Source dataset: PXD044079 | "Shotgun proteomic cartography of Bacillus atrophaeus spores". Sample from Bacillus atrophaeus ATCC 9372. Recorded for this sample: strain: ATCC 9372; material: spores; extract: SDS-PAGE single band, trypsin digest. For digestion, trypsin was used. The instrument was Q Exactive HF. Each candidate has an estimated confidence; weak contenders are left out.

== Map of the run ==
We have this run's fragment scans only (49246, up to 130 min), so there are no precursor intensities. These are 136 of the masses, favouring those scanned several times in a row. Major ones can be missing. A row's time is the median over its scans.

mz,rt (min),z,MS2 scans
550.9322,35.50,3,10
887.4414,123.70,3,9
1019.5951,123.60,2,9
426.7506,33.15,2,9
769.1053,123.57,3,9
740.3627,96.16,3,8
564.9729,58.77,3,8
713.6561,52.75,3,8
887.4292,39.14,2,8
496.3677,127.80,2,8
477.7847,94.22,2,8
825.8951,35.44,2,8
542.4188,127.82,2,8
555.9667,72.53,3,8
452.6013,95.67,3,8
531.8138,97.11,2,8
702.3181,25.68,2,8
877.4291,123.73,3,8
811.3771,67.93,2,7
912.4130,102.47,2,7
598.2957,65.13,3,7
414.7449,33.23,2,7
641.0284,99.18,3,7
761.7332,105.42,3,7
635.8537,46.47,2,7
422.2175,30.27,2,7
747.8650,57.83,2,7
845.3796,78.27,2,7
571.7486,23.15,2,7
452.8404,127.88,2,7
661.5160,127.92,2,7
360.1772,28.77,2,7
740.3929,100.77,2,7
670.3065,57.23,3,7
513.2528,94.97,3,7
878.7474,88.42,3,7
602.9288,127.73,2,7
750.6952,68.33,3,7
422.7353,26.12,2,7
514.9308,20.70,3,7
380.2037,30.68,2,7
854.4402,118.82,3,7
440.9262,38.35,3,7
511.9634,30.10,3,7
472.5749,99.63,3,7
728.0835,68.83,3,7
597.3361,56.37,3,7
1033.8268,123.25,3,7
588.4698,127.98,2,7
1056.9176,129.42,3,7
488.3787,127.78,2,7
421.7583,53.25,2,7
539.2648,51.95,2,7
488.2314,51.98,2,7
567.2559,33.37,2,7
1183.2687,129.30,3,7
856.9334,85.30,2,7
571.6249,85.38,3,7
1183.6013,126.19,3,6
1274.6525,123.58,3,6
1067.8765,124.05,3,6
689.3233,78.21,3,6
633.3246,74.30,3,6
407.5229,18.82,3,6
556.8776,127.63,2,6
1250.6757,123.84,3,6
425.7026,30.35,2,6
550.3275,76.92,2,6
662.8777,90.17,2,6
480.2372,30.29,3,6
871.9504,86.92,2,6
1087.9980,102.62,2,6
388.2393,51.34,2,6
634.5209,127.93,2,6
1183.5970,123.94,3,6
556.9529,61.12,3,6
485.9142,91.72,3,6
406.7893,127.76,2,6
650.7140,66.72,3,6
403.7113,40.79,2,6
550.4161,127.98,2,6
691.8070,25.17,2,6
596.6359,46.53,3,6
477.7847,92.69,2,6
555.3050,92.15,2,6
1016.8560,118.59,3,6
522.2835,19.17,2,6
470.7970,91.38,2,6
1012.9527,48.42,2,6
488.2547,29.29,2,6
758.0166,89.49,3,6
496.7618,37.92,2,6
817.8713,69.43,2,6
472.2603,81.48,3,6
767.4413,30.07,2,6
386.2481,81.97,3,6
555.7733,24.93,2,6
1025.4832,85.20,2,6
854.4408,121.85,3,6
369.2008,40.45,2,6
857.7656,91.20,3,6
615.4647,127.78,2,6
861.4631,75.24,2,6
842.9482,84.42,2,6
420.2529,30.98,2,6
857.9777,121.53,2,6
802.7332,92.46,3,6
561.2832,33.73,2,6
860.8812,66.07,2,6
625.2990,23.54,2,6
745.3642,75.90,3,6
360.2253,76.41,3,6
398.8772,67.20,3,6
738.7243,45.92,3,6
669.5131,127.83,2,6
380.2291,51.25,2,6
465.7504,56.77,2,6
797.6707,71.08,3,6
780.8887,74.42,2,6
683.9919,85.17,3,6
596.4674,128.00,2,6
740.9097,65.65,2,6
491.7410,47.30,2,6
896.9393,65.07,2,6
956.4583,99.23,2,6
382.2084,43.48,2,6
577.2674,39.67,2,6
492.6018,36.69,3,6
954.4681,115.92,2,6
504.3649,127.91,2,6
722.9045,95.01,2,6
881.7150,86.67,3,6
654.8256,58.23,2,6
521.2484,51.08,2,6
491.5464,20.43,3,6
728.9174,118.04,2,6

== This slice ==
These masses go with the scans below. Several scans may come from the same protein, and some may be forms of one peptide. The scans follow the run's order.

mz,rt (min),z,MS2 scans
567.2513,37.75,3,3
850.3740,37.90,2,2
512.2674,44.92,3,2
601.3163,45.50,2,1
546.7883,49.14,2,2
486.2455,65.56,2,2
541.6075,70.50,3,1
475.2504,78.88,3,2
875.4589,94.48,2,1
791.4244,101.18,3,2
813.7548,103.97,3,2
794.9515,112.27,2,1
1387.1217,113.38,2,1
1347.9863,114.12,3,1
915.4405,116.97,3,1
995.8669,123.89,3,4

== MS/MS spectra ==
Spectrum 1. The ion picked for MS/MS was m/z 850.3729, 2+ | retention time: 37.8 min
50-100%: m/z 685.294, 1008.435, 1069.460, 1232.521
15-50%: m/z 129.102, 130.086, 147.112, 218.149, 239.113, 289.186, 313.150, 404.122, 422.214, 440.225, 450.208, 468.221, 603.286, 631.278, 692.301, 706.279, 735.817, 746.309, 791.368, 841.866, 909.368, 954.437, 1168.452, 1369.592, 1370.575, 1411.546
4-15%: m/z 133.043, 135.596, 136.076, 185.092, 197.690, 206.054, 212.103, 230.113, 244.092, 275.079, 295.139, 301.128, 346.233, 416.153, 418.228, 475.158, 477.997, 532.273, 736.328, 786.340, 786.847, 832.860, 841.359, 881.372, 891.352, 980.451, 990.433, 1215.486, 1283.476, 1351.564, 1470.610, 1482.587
Identified fragments: 147.112 [y(1) +K] | 218.149 [y(2) +A] | 289.186 [y(3) +A] | 418.228 [y(4) +E] | 532.273 [y(5) +N] | 692.301 [y(6) +C[Carbamidomethyl]] | 791.368 [y(7) +V] | 954.437 [y(8) +Y] | 1069.460 [y(9) +D] | 1232.521 [y(10) +Y] | 1369.592 [y(11) +H] | 685.294 [y(11)++] | 1470.610 [y(12) +T] | 735.817 [y(12)++] | 786.340 [y(13)++ +T] | 230.113 [b(3) +GAT] | 468.221 [b(5) +TH] | 631.278 [b(6) +Y] | 746.309 [b(7) +D] | 909.368 [b(8) +Y] | 1008.435 [b(9) +V] | 1411.546 [b(12) +C[Carbamidomethyl]NE] | 706.279 [b(12)++] | 1482.587 [b(13) +A] | 129.102 [y(1)-H2O] | 130.086 [y(1)-NH3] | 1215.486 [y(10)-NH3] | 1351.564 [y(11)-H2O] | 212.103 [b(3)-H2O] | 313.150 [b(4)-H2O] | 450.208 [b(5)-H2O] | 891.352 [b(8)-H2O] | 990.433 [b(9)-H2O] | 440.225 [a(5)] | 603.286 [a(6)] | 881.372 [a(8)] | 841.359 [precursor-H2O++] | 841.866 [precursor-NH3++] | 239.113 [internal TH] | 244.092 [internal NE] | 275.079 [internal C[Carbamidomethyl]N] | 301.128 [internal HY] | 404.122 [internal C[Carbamidomethyl]NE] | 416.153 [internal HYD] | 475.158 [internal C[Carbamidomethyl]NEA] | 133.043 [C(cam) immonium] | 136.076 [Y immonium] | 786.847 [y(13)++ isotope]
Sequence: GATTHYDYVC[Carbamidomethyl]NEAAK
Estimated probability: 99%
Source protein: 6,7-dimethyl-8-ribityllumazine synthase (ribH, A0ABM5LYD6)

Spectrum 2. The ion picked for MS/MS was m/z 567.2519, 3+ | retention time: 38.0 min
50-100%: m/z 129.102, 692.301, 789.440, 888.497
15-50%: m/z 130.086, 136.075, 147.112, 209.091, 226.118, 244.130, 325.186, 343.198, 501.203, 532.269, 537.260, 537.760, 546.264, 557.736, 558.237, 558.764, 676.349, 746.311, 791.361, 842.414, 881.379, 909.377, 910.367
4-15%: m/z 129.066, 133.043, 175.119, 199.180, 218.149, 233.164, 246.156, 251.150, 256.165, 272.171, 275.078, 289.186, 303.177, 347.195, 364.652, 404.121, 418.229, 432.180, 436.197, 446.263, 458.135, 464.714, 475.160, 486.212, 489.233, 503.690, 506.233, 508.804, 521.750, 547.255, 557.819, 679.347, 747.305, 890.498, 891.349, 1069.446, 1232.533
The same neutral mass as scan 1, at another charge and at about the same time. The peaks in common include that scan's y(2), y(3), y(4), y(5), y(6), y(7), y(9) and y(10).
Identified fragments: 147.112 [y(1) +K] | 218.149 [y(2) +A] | 289.186 [y(3) +A] | 418.229 [y(4) +E] | 532.269 [y(5) +N] | 692.301 [y(6) +C[Carbamidomethyl]] | 791.361 [y(7) +V] | 1069.446 [y(9) +DY] | 1232.533 [y(10) +Y] | 129.066 [b(2) +GA] | 746.311 [b(7)] | 909.377 [b(8) +Y] | 129.102 [y(1)-H2O] | 130.086 [y(1)-NH3] | 364.652 [b(7)-H2O++] | 891.349 [b(8)-H2O] | 881.379 [a(8)] | 404.121 [internal C[Carbamidomethyl]NE] | 475.160 [internal C[Carbamidomethyl]NEA] | 133.043 [C(cam) immonium] | 136.075 [Y immonium]
Sequence: GATTHYDYVC[Carbamidomethyl]NEAAK
Estimated probability: 99%
Source protein: 6,7-dimethyl-8-ribityllumazine synthase (ribH, A0ABM5LYD6)

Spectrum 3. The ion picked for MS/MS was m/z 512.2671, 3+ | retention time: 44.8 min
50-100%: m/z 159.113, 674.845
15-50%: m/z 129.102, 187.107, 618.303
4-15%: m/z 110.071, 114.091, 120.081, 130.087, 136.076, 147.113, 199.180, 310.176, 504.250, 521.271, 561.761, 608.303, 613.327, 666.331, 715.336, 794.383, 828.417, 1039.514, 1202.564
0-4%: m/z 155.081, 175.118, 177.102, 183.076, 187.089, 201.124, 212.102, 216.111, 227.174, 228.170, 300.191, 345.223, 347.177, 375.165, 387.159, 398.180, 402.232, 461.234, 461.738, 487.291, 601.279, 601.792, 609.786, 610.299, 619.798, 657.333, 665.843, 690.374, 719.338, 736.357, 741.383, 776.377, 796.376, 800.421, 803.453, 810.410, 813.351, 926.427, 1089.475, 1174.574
Identified fragments: 147.113 [y(1) +K] | 310.176 [y(2) +Y] | 521.271 [y(4) +PN] | 608.303 [y(5) +S] | 736.357 [y(6) +Q] | 504.250 [y(8)++ +RD] | 561.761 [y(9)++ +D] | 618.303 [y(10)++ +I] | 674.845 [y(11)++ +L] | 187.107 [b(2) +SV] | 300.191 [b(3) +L] | 129.102 [y(1)-H2O] | 130.087 [y(1)-NH3] | 719.338 [y(6)-NH3] | 609.786 [y(10)-NH3++] | 665.843 [y(11)-H2O++] | 666.331 [y(11)-NH3++] | 159.113 [a(2)] | 199.180 [internal LI-CO] | 212.102 [internal PN] | 227.174 [internal LI] | 375.165 [internal PNY] | 387.159 [internal DRD] | 136.076 [Y immonium]
Sequence: SVLIDRDQSPNYK
Estimated probability: 99%
Source protein: 3-hydroxyisobutyryl-CoA hydrolase (BATR1942_02830, A0ABN3Z7M7)

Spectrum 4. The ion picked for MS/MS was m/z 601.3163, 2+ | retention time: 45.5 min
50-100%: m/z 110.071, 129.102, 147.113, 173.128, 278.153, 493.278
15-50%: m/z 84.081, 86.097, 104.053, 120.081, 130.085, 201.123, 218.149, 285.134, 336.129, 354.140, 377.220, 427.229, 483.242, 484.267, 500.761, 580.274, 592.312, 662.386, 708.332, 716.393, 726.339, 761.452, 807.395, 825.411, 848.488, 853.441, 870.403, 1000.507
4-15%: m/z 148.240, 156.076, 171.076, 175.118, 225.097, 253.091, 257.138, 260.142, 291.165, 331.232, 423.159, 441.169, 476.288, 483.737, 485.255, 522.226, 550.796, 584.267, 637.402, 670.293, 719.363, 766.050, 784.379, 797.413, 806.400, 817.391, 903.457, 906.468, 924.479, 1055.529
Identified fragments: 147.113 [y(1) +K] | 278.153 [y(2) +M] | 377.220 [y(3) +V] | 476.288 [y(4) +V] | 662.386 [y(6) +SV] | 761.452 [y(7) +V] | 848.488 [y(8) +S] | 493.278 [y(9)++ +H] | 550.796 [y(10)++ +D] | 354.140 [b(3) +TDH] | 441.169 [b(4) +S] | 726.339 [b(7) +VSV] | 825.411 [b(8) +V] | 924.479 [b(9) +V] | 1055.529 [b(10) +M] | 129.102 [y(1)-H2O] | 130.085 [y(1)-NH3] | 260.142 [y(2)-H2O] | 484.267 [y(9)-H2O++] | 336.129 [b(3)-H2O] | 423.159 [b(4)-H2O] | 522.226 [b(5)-H2O] | 708.332 [b(7)-H2O] | 807.395 [b(8)-H2O] | 906.468 [b(9)-H2O] | 797.413 [a(8)] | 592.312 [precursor-H2O++] | 225.097 [internal HS] | 253.091 [internal DH] | 84.081 [K-NH3 immonium] | 104.053 [M immonium] | 110.071 [H immonium]
Sequence: TDHSVSVVVMK
Estimated probability: 99%
Source protein: 3-hydroxyisobutyryl-CoA hydrolase (BATR1942_02830, A0ABN3Z7M7)

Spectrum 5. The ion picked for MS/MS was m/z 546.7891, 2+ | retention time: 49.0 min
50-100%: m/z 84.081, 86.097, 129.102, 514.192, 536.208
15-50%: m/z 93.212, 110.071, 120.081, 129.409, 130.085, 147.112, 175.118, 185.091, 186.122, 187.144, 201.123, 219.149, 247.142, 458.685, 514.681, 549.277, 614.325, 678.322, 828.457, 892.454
Identified fragments: 175.118 [y(1) +R] | 549.277 [y(4) +NM[Oxidation]I] | 678.322 [y(5) +E] | 892.454 [y(7) +TL] | 201.123 [b(2) +VT] | 614.325 [y(5)-CH4SO] | 828.457 [y(7)-CH4SO] | 86.097 [L/I immonium]
Sequence: VTTLENM[Oxidation]IR
Estimated probability: 99%
Source protein: Transcription elongation factor GreA (greA, A0ABM5LZL2)

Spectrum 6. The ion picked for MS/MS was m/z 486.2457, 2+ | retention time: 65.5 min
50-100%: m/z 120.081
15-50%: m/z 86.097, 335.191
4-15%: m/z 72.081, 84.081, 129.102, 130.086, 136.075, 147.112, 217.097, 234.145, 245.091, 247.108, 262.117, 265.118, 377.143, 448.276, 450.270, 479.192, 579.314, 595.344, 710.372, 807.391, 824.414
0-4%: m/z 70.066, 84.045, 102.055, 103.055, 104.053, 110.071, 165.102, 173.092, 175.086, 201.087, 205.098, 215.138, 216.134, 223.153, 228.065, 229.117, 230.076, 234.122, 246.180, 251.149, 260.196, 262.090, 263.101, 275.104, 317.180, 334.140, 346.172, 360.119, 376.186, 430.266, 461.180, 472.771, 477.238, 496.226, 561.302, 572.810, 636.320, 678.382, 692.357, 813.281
Identified fragments: 147.112 [y(1) +K] | 234.145 [y(2) +S] | 335.191 [y(3) +T] | 448.276 [y(4) +I] | 595.344 [y(5) +F] | 710.372 [y(6) +D] | 824.414 [y(7) +N] | 262.117 [b(2) +FN] | 377.143 [b(3) +D] | 129.102 [y(1)-H2O] | 130.086 [y(1)-NH3] | 216.134 [y(2)-H2O] | 317.180 [y(3)-H2O] | 430.266 [y(4)-H2O] | 692.357 [y(6)-H2O] | 807.391 [y(7)-NH3] | 245.091 [b(2)-NH3] | 360.119 [b(3)-NH3] | 234.122 [a(2)] | 477.238 [precursor-H2O++] | 215.138 [internal IT] | 230.076 [internal ND] | 263.101 [internal DF] | 376.186 [internal DFI] | 84.081 [K-NH3 immonium] | 86.097 [L/I immonium] | 120.081 [F immonium]
Sequence: FNDFITSK
Estimated probability: 99%
Source protein: 6,7-dimethyl-8-ribityllumazine synthase (ribH, A0ABM5LYD6)

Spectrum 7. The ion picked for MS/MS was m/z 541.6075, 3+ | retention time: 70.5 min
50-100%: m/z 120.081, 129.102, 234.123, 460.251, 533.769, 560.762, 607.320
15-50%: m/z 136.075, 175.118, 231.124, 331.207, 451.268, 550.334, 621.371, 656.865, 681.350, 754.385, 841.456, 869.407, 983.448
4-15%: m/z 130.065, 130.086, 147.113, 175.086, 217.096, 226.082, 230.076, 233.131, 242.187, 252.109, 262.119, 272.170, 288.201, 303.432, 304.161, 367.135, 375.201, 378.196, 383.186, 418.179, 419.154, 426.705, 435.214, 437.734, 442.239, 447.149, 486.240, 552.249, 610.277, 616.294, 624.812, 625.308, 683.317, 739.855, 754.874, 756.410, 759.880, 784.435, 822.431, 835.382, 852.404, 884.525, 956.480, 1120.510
Identified fragments: 175.118 [y(1) +R] | 331.207 [y(3) +GV] | 460.251 [y(4) +E] | 607.320 [y(5) +F] | 304.161 [y(5)++] | 869.407 [y(7) +DF] | 983.448 [y(8) +N] | 1120.510 [y(9) +H] | 560.762 [y(9)++] | 624.812 [y(10)++ +K] | 681.350 [y(11)++ +L] | 754.874 [y(12)++ +F] | 262.119 [b(2) +NF] | 375.201 [b(3) +L] | 754.385 [b(6) +KHN] | 435.214 [b(7)++ +D] | 442.239 [y(4)-H2O] | 552.249 [y(9)-NH3++] | 616.294 [y(10)-NH3++] | 852.404 [b(7)-NH3] | 426.705 [b(7)-NH3++] | 234.123 [a(2)] | 230.076 [internal ND] | 242.187 [internal LK] | 252.109 [internal HN] | 367.135 [internal HND] | 120.081 [F immonium]
Sequence: NFLKHNDFFEGVR
Estimated probability: 99%
Source protein: 3-hydroxyisobutyryl-CoA hydrolase (BATR1942_02830, A0ABN3Z7M7)

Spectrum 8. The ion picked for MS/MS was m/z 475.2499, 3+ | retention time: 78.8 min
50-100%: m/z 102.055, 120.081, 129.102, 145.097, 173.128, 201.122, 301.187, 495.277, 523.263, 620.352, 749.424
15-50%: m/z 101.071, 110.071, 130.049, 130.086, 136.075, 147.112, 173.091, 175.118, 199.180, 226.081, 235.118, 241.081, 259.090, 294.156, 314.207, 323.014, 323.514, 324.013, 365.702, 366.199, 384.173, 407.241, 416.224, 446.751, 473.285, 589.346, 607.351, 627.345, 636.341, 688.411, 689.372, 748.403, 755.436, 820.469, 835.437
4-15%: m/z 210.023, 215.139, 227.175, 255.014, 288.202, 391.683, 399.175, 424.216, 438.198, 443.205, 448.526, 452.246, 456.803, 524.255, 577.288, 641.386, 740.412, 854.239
Identified fragments: 147.112 [y(1) +K] | 301.187 [y(3) +PG] | 755.436 [y(7)] | 446.751 [y(8)++ +H] | 495.277 [y(9)++ +P] | 173.091 [b(2) +TA] | 129.102 [y(1)-H2O] | 130.086 [y(1)-NH3] | 145.097 [a(2)] | 689.372 [internal PHNILN] | 110.071 [H immonium] | 120.081 [F immonium]
Sequence: TAFDPHNILNPGK
Estimated probability: 99%
Source protein: Glycolate oxidase subunit (BATR1942_12100, A0ABM5LZQ0)
Looks chimeric with: TVLIFGGSR (2+, m/z 475.28): 175.118 [y(1)] | 201.122 [b(2)] | 314.207 [b(3)] | 523.263 [y(5)] | 636.341 [y(6)] | 749.424 [y(7)]

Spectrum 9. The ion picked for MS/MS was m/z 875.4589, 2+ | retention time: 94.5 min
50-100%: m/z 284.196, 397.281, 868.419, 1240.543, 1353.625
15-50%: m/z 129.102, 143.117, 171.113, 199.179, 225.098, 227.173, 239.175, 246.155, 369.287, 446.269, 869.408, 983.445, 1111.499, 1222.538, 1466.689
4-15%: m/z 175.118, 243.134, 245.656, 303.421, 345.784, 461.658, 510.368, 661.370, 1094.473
Identified fragments: 175.118 [y(1) +R] | 246.155 [y(2) +A] | 446.269 [y(4) +TV] | 868.419 [y(8)] | 983.445 [y(9) +D] | 1111.499 [y(10) +Q] | 1240.543 [y(11) +E] | 1353.625 [y(12) +I] | 171.113 [b(2) +AV] | 284.196 [b(3) +L] | 397.281 [b(4) +L] | 510.368 [b(5) +I] | 1094.473 [y(10)-NH3] | 1222.538 [y(11)-H2O] | 143.117 [a(2)] | 369.287 [a(4)] | 199.179 [internal LL-CO] | 227.173 [internal LL] | 243.134 [internal IE]
Sequence: AVLLIEQDGSYDTVAR
Estimated probability: 99%
Source protein: Glycolate oxidase subunit (BATR1942_12100, A0ABM5LZQ0)

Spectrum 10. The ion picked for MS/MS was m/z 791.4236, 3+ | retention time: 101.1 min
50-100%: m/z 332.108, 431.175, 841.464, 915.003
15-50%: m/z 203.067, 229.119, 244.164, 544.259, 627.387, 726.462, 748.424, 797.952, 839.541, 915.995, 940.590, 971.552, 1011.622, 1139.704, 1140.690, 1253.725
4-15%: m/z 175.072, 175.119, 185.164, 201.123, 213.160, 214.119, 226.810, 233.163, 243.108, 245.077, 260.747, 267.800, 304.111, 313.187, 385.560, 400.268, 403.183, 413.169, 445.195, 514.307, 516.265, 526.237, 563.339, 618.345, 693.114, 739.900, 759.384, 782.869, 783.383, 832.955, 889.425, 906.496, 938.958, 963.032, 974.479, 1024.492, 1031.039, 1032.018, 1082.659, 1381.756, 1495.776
Identified fragments: 244.164 [y(2) +PK] | 400.268 [y(3) +R] | 514.307 [y(4) +N] | 627.387 [y(5) +L] | 726.462 [y(6) +V] | 839.541 [y(7) +I] | 940.590 [y(8) +T] | 1011.622 [y(9) +A] | 1082.659 [y(10) +A] | 1139.704 [y(11) +G] | 1253.725 [y(12) +N] | 748.424 [y(14)++ +NQ] | 797.952 [y(15)++ +V] | 841.464 [y(16)++ +S] | 915.003 [y(17)++ +F] | 971.552 [y(18)++ +L] | 203.067 [b(2) +SD] | 332.108 [b(3) +E] | 431.175 [b(4) +V] | 544.259 [b(5) +L] | 739.900 [y(14)-NH3++] | 832.955 [y(16)-NH3++] | 906.496 [y(17)-NH3++] | 963.032 [y(18)-NH3++] | 413.169 [b(4)-H2O] | 175.072 [a(2)] | 304.111 [a(3)] | 403.183 [a(4)] | 516.265 [a(5)] | 185.164 [internal VL-CO] | 201.123 [internal EV-CO] | 213.160 [internal VL] | 214.119 [internal VN] | 229.119 [internal EV] | 243.108 [internal NQ] | 245.077 [internal DE]
Sequence: SDEVLFSVNQNGAATIVLNRPK
Estimated probability: 99%
Source protein: 3-hydroxyisobutyryl-CoA hydrolase (BATR1942_02830, A0ABN3Z7M7)

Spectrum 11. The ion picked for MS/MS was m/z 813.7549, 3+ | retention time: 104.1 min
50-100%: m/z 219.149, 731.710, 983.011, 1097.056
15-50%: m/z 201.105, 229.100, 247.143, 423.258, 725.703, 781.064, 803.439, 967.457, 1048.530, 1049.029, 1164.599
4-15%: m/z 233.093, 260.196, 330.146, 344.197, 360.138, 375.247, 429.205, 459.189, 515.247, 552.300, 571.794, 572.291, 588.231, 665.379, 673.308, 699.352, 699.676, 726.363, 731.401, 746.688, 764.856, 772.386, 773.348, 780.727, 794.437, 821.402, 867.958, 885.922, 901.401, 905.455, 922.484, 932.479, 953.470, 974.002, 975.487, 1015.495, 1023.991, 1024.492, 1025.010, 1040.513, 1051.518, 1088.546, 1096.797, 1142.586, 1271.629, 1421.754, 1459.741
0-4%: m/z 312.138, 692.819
Identified fragments: 260.196 [y(2) +LK] | 423.258 [y(3) +Y] | 552.300 [y(4) +E] | 665.379 [y(5) +L] | 794.437 [y(6) +E] | 922.484 [y(7) +Q] | 1051.518 [y(8) +E] | 1164.599 [y(9) +L] | 803.439 [y(13)++] | 867.958 [y(14)++ +E] | 932.479 [y(15)++ +E] | 983.011 [y(16)++ +T] | 1048.530 [y(17)++ +M] | 699.352 [y(17)+++] | 1097.056 [y(18)++ +P] | 731.710 [y(18)+++] | 780.727 [y(19)+++ +F] | 247.143 [b(2) +VF] | 344.197 [b(3) +P] | 905.455 [y(7)-NH3] | 974.002 [y(16)-H2O++] | 1088.546 [y(18)-NH3++] | 219.149 [a(2)] | 201.105 [internal PM-CO] | 229.100 [internal PM] | 233.093 [internal MT] | 312.138 [internal PMT-H2O] | 330.146 [internal PMT] | 360.138 [internal TEE] | 459.189 [internal PMTE] | 588.231 [internal PMTEE] | 781.064 [y(19)+++ isotope] | 1049.029 [y(17)++ isotope]
Sequence: VFPMTEEGKQKLEQELEYLK
Estimated probability: 99%
Source protein: Transcription elongation factor GreA (greA, A0ABM5LZL2)

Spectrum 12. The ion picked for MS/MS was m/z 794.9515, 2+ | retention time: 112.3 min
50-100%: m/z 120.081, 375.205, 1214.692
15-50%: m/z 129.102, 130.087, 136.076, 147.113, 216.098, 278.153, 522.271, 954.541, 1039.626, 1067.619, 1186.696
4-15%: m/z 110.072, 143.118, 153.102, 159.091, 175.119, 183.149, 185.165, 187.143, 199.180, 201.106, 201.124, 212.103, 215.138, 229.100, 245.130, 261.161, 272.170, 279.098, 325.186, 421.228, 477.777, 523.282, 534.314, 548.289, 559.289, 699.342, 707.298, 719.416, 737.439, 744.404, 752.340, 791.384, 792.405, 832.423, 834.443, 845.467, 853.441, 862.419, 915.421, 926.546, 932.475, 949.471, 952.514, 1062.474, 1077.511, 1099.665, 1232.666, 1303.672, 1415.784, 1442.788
Identified fragments: 147.113 [y(1) +K] | 278.153 [y(2) +M] | 375.205 [y(3) +P] | 522.271 [y(4) +F] | 737.439 [y(12)++] | 279.098 [b(2) +DY] | 548.289 [b(4) +LR] | 744.404 [b(6) +PV] | 421.228 [b(7)++ +P] | 954.541 [b(8) +L] | 477.777 [b(8)++] | 1067.619 [b(9) +L] | 534.314 [b(9)++] | 1214.692 [b(10) +F] | 1442.788 [b(12) +PM] | 129.102 [y(1)-H2O] | 130.087 [y(1)-NH3] | 926.546 [a(8)] | 1039.626 [a(9)] | 1186.696 [a(10)] | 201.106 [internal PM-CO] | 229.100 [internal PM] | 245.130 [internal FP] | 261.161 [internal LF] | 120.081 [F immonium] | 136.076 [Y immonium]
Sequence: DYLRPVPLLFPMK
Estimated probability: 99%
Source protein: ATP synthase subunit a (atpB, A0ABN3ZEI7)

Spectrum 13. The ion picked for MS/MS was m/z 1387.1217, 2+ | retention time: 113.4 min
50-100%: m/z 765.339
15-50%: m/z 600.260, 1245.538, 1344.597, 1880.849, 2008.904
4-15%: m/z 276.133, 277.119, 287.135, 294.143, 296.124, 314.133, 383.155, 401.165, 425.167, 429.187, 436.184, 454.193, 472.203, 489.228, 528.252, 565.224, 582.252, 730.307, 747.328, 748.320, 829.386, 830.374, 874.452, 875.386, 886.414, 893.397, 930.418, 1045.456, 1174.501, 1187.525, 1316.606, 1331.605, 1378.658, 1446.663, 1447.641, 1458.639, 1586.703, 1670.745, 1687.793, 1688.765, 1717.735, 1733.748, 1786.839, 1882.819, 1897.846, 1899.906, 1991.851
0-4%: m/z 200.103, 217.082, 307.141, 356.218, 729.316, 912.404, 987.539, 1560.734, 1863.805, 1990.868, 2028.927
Identified fragments: 294.143 [y(2) +QF] | 765.339 [y(7)] | 893.397 [y(8) +Q] | 1187.525 [y(10) +FF] | 429.187 [b(3) +YQH] | 528.252 [b(4) +V] | 730.307 [b(6) +SD] | 829.386 [b(7) +V] | 930.418 [b(8) +T] | 1045.456 [b(9) +D] | 1174.501 [b(10) +E] | 1245.538 [b(11) +A] | 1344.597 [b(12) +V] | 1458.639 [b(13) +N] | 1586.703 [b(14) +Q] | 1733.748 [b(15) +F] | 1880.849 [b(16) +F] | 2008.904 [b(17) +Q] | 276.133 [y(2)-H2O] | 277.119 [y(2)-NH3] | 747.328 [y(7)-H2O] | 748.320 [y(7)-NH3] | 875.386 [y(8)-H2O] | 912.404 [b(8)-H2O] | 1863.805 [b(16)-NH3] | 1990.868 [b(17)-H2O] | 1991.851 [b(17)-NH3] | 1316.606 [a(12)] | 200.103 [internal AQ] | 217.082 [internal TD] | 287.135 [internal SAQ] | 296.124 [internal PSE-H2O] | 314.133 [internal PSE] | 401.165 [internal PSES] | 472.203 [internal PSESA] | 600.260 [internal PSESAQ]
Sequence: YQHVSDVTDEAVNQFFQPSESAQF
Estimated probability: 99%
Source protein: 3-hydroxyisobutyryl-CoA hydrolase (BATR1942_02830, A0ABN3Z7M7)

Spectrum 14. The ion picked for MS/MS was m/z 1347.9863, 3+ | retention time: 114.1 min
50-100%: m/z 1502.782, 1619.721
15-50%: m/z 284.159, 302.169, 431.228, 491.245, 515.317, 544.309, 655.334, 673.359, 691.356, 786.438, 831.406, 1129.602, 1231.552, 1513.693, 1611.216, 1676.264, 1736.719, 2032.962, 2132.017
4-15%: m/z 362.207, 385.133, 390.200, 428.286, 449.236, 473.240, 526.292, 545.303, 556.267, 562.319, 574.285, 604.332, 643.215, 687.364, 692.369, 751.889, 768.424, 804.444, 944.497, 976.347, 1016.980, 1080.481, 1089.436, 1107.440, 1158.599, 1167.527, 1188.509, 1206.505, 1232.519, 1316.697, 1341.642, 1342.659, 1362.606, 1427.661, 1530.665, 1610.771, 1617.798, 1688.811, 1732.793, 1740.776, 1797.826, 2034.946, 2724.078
Identified fragments: 428.286 [y(4)] | 515.317 [y(5) +S] | 831.406 [y(8) +SND] | 944.497 [y(9) +I] | 1129.602 [y(11) +GK] | 1502.782 [y(14) +PFE] | 751.889 [y(14)++] | 1617.798 [y(15) +D] | 1688.811 [y(16) +A] | 2032.962 [y(20)] | 1016.980 [y(20)++] | 2132.017 [y(21) +V] | 1427.661 [y(27)++] | 1513.693 [y(29)++ +GD] | 1619.721 [y(31)++ +PD] | 1676.264 [y(32)++ +L] | 1740.776 [y(33)++ +E] | 302.169 [b(3) +TVT] | 449.236 [b(4) +F] | 562.319 [b(5) +I] | 691.356 [b(6) +E] | 804.444 [b(7) +L] | 1797.826 [b(16)] | 1610.771 [y(31)-H2O++] | 1611.216 [y(31)-NH3++] | 284.159 [b(3)-H2O] | 431.228 [b(4)-H2O] | 544.309 [b(5)-H2O] | 673.359 [b(6)-H2O] | 786.438 [b(7)-H2O] | 385.133 [internal PDGD] | 390.200 [internal FIE] | 491.245 [internal TFIE] | 643.215 [internal PDGDEE]
Sequence: TVTFIELPDGDEESYTIVGSAEADPFEGKISNDSPIAK
Estimated probability: 90%
Source protein: Transcription elongation factor GreA (greA, A0ABM5LZL2)

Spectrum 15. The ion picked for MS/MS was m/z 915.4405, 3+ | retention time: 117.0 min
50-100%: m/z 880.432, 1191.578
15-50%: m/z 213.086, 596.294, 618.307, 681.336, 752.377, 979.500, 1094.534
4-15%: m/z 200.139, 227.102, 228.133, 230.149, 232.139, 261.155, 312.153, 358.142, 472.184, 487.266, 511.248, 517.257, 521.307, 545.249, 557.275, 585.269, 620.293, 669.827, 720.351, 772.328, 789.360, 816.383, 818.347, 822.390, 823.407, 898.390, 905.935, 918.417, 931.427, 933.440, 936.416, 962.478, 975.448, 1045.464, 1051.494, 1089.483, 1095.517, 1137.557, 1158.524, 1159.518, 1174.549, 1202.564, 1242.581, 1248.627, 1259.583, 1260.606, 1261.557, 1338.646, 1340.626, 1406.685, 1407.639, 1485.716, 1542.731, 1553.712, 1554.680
Identified fragments: 261.155 [y(2) +NK] | 521.307 [y(4) +FL] | 681.336 [y(5) +C[Carbamidomethyl]] | 752.377 [y(6) +A] | 823.407 [y(7) +A] | 880.432 [y(8) +G] | 979.500 [y(9) +V] | 1094.534 [y(10) +D] | 1191.578 [y(11) +P] | 596.294 [y(11)++] | 1338.646 [y(12) +F] | 669.827 [y(12)++] | 1485.716 [y(13) +F] | 1542.731 [y(14) +G] | 230.149 [b(2) +TK] | 487.266 [b(4) +WA] | 618.307 [b(5) +M] | 975.448 [b(8) +PEM] | 1089.483 [b(9) +N] | 545.249 [b(9)++] | 1202.564 [b(10) +I] | 1259.583 [b(11) +G] | 1553.712 [b(13) +FF] | 1242.581 [b(22)++] | 962.478 [y(9)-NH3] | 1174.549 [y(11)-NH3] | 200.139 [internal NI-CO] | 213.086 [internal PD] | 227.102 [internal PE] | 228.133 [internal NI] | 312.153 [internal PDV] | 358.142 [internal MPE] | 472.184 [internal PEMN] | 511.248 [internal PDVGAA] | 517.257 [internal KWAM] | 585.269 [internal PEMNI]
Sequence: TKWAMPEMNIGFFPDVGAAC[Carbamidomethyl]FLNK
Estimated probability: 99%
Source protein: 3-hydroxyisobutyryl-CoA hydrolase (BATR1942_02830, A0ABN3Z7M7)

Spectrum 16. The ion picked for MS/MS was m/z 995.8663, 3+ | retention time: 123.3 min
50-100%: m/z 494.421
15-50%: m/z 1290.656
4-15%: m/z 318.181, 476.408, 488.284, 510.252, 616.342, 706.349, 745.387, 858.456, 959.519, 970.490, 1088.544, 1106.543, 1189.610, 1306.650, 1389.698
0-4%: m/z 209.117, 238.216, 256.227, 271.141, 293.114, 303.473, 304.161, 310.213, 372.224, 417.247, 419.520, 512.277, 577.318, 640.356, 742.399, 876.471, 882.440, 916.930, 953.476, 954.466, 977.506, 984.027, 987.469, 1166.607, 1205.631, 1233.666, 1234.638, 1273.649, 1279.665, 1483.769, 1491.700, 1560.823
Identified fragments: 304.161 [y(2) +ER] | 417.247 [y(3) +I] | 488.284 [y(4) +A] | 616.342 [y(5) +Q] | 745.387 [y(6) +E] | 858.456 [y(7) +I] | 959.519 [y(8) +T] | 1088.544 [y(9) +E] | 1189.610 [y(10) +T] | 1290.656 [y(11) +T] | 1389.698 [y(12) +V] | 970.490 [b(11)] | 1166.607 [b(13) +PV] | 1483.769 [b(16) +IFG] | 1273.649 [y(11)-NH3] | 953.476 [b(11)-NH3] | 271.141 [internal AQA] | 310.213 [internal PVI] | 318.181 [internal IFG]
Sequence: GIAQAGNTTGVPVIFGIVTTETIEQAIER
Estimated probability: 99%
Source protein: 6,7-dimethyl-8-ribityllumazine synthase (ribH, A0ABM5LYD6)

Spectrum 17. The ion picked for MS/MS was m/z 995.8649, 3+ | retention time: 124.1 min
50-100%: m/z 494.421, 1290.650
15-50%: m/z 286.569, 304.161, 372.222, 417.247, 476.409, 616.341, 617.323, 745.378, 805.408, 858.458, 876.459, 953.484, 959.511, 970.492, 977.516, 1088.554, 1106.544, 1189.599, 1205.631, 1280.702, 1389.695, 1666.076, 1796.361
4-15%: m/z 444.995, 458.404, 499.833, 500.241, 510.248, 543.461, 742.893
Same precursor as scan 16. Shared peaks include scan 16's y(5), y(6), y(7), y(8), y(9), y(10), y(11) and y(12).
Identified fragments: 304.161 [y(2) +ER] | 417.247 [y(3) +I] | 616.341 [y(5) +QA] | 745.378 [y(6) +E] | 858.458 [y(7) +I] | 959.511 [y(8) +T] | 1088.554 [y(9) +E] | 1189.599 [y(10) +T] | 1290.650 [y(11) +T] | 1389.695 [y(12) +V] | 970.492 [b(11)] | 742.893 [y(13)-H2O++]
Sequence: GIAQAGNTTGVPVIFGIVTTETIEQAIER
Estimated probability: 90%
Source protein: 6,7-dimethyl-8-ribityllumazine synthase (ribH, A0ABM5LYD6)

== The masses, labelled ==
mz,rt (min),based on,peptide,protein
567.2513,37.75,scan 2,GATTHYDYVC[Carbamidomethyl]NEAAK,ribH
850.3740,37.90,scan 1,GATTHYDYVC[Carbamidomethyl]NEAAK,ribH
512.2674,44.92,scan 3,SVLIDRDQSPNYK,3-hydroxyisobutyryl-CoA hydrolase (A0ABN3Z7M7)
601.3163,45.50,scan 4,TDHSVSVVVMK,3-hydroxyisobutyryl-CoA hydrolase (A0ABN3Z7M7)
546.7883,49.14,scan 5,VTTLENM[Oxidation]IR,greA
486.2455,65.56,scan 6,FNDFITSK,ribH
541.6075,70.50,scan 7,NFLKHNDFFEGVR,3-hydroxyisobutyryl-CoA hydrolase (A0ABN3Z7M7)
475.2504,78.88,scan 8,TAFDPHNILNPGK,Glycolate oxidase subunit (A0ABM5LZQ0)
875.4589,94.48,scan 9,AVLLIEQDGSYDTVAR,Glycolate oxidase subunit (A0ABM5LZQ0)
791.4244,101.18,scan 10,SDEVLFSVNQNGAATIVLNRPK,3-hydroxyisobutyryl-CoA hydrolase (A0ABN3Z7M7)
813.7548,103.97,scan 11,VFPMTEEGKQKLEQELEYLK,greA
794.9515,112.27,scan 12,DYLRPVPLLFPMK,atpB
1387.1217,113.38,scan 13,YQHVSDVTDEAVNQFFQPSESAQF,3-hydroxyisobutyryl-CoA hydrolase (A0ABN3Z7M7)
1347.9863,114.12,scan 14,TVTFIELPDGDEESYTIVGSAEADPFEGKISNDSPIAK,greA
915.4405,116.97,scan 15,TKWAMPEMNIGFFPDVGAAC[Carbamidomethyl]FLNK,3-hydroxyisobutyryl-CoA hydrolase (A0ABN3Z7M7)
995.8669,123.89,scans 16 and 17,GIAQAGNTTGVPVIFGIVTTETIEQAIER,ribH

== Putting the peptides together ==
- Scans 1, 2, 6, 16 and 17: 3 peptides of 6,7-dimethyl-8-ribityllumazine synthase (ribH, A0ABM5LYD6). These scans cover residues 22-29 and 84-127 of its 154 residues.
- Scans 3, 4, 7, 10, 13 and 15: 6 peptides of 3-hydroxyisobutyryl-CoA hydrolase (BATR1942_02830, A0ABN3Z7M7). These scans cover residues 2-23, 45-55, 133-156 and 304-353 of its 353 residues.
- Scans 5, 11 and 14: 3 peptides of Transcription elongation factor GreA (greA, A0ABM5LZL2). These scans cover residues 6-25, 65-73 and 93-130 of its 158 residues.
- Scans 8 and 9: 2 peptides of Glycolate oxidase subunit (BATR1942_12100, A0ABM5LZQ0). These scans cover residues 275-290 and 444-456 of its 470 residues.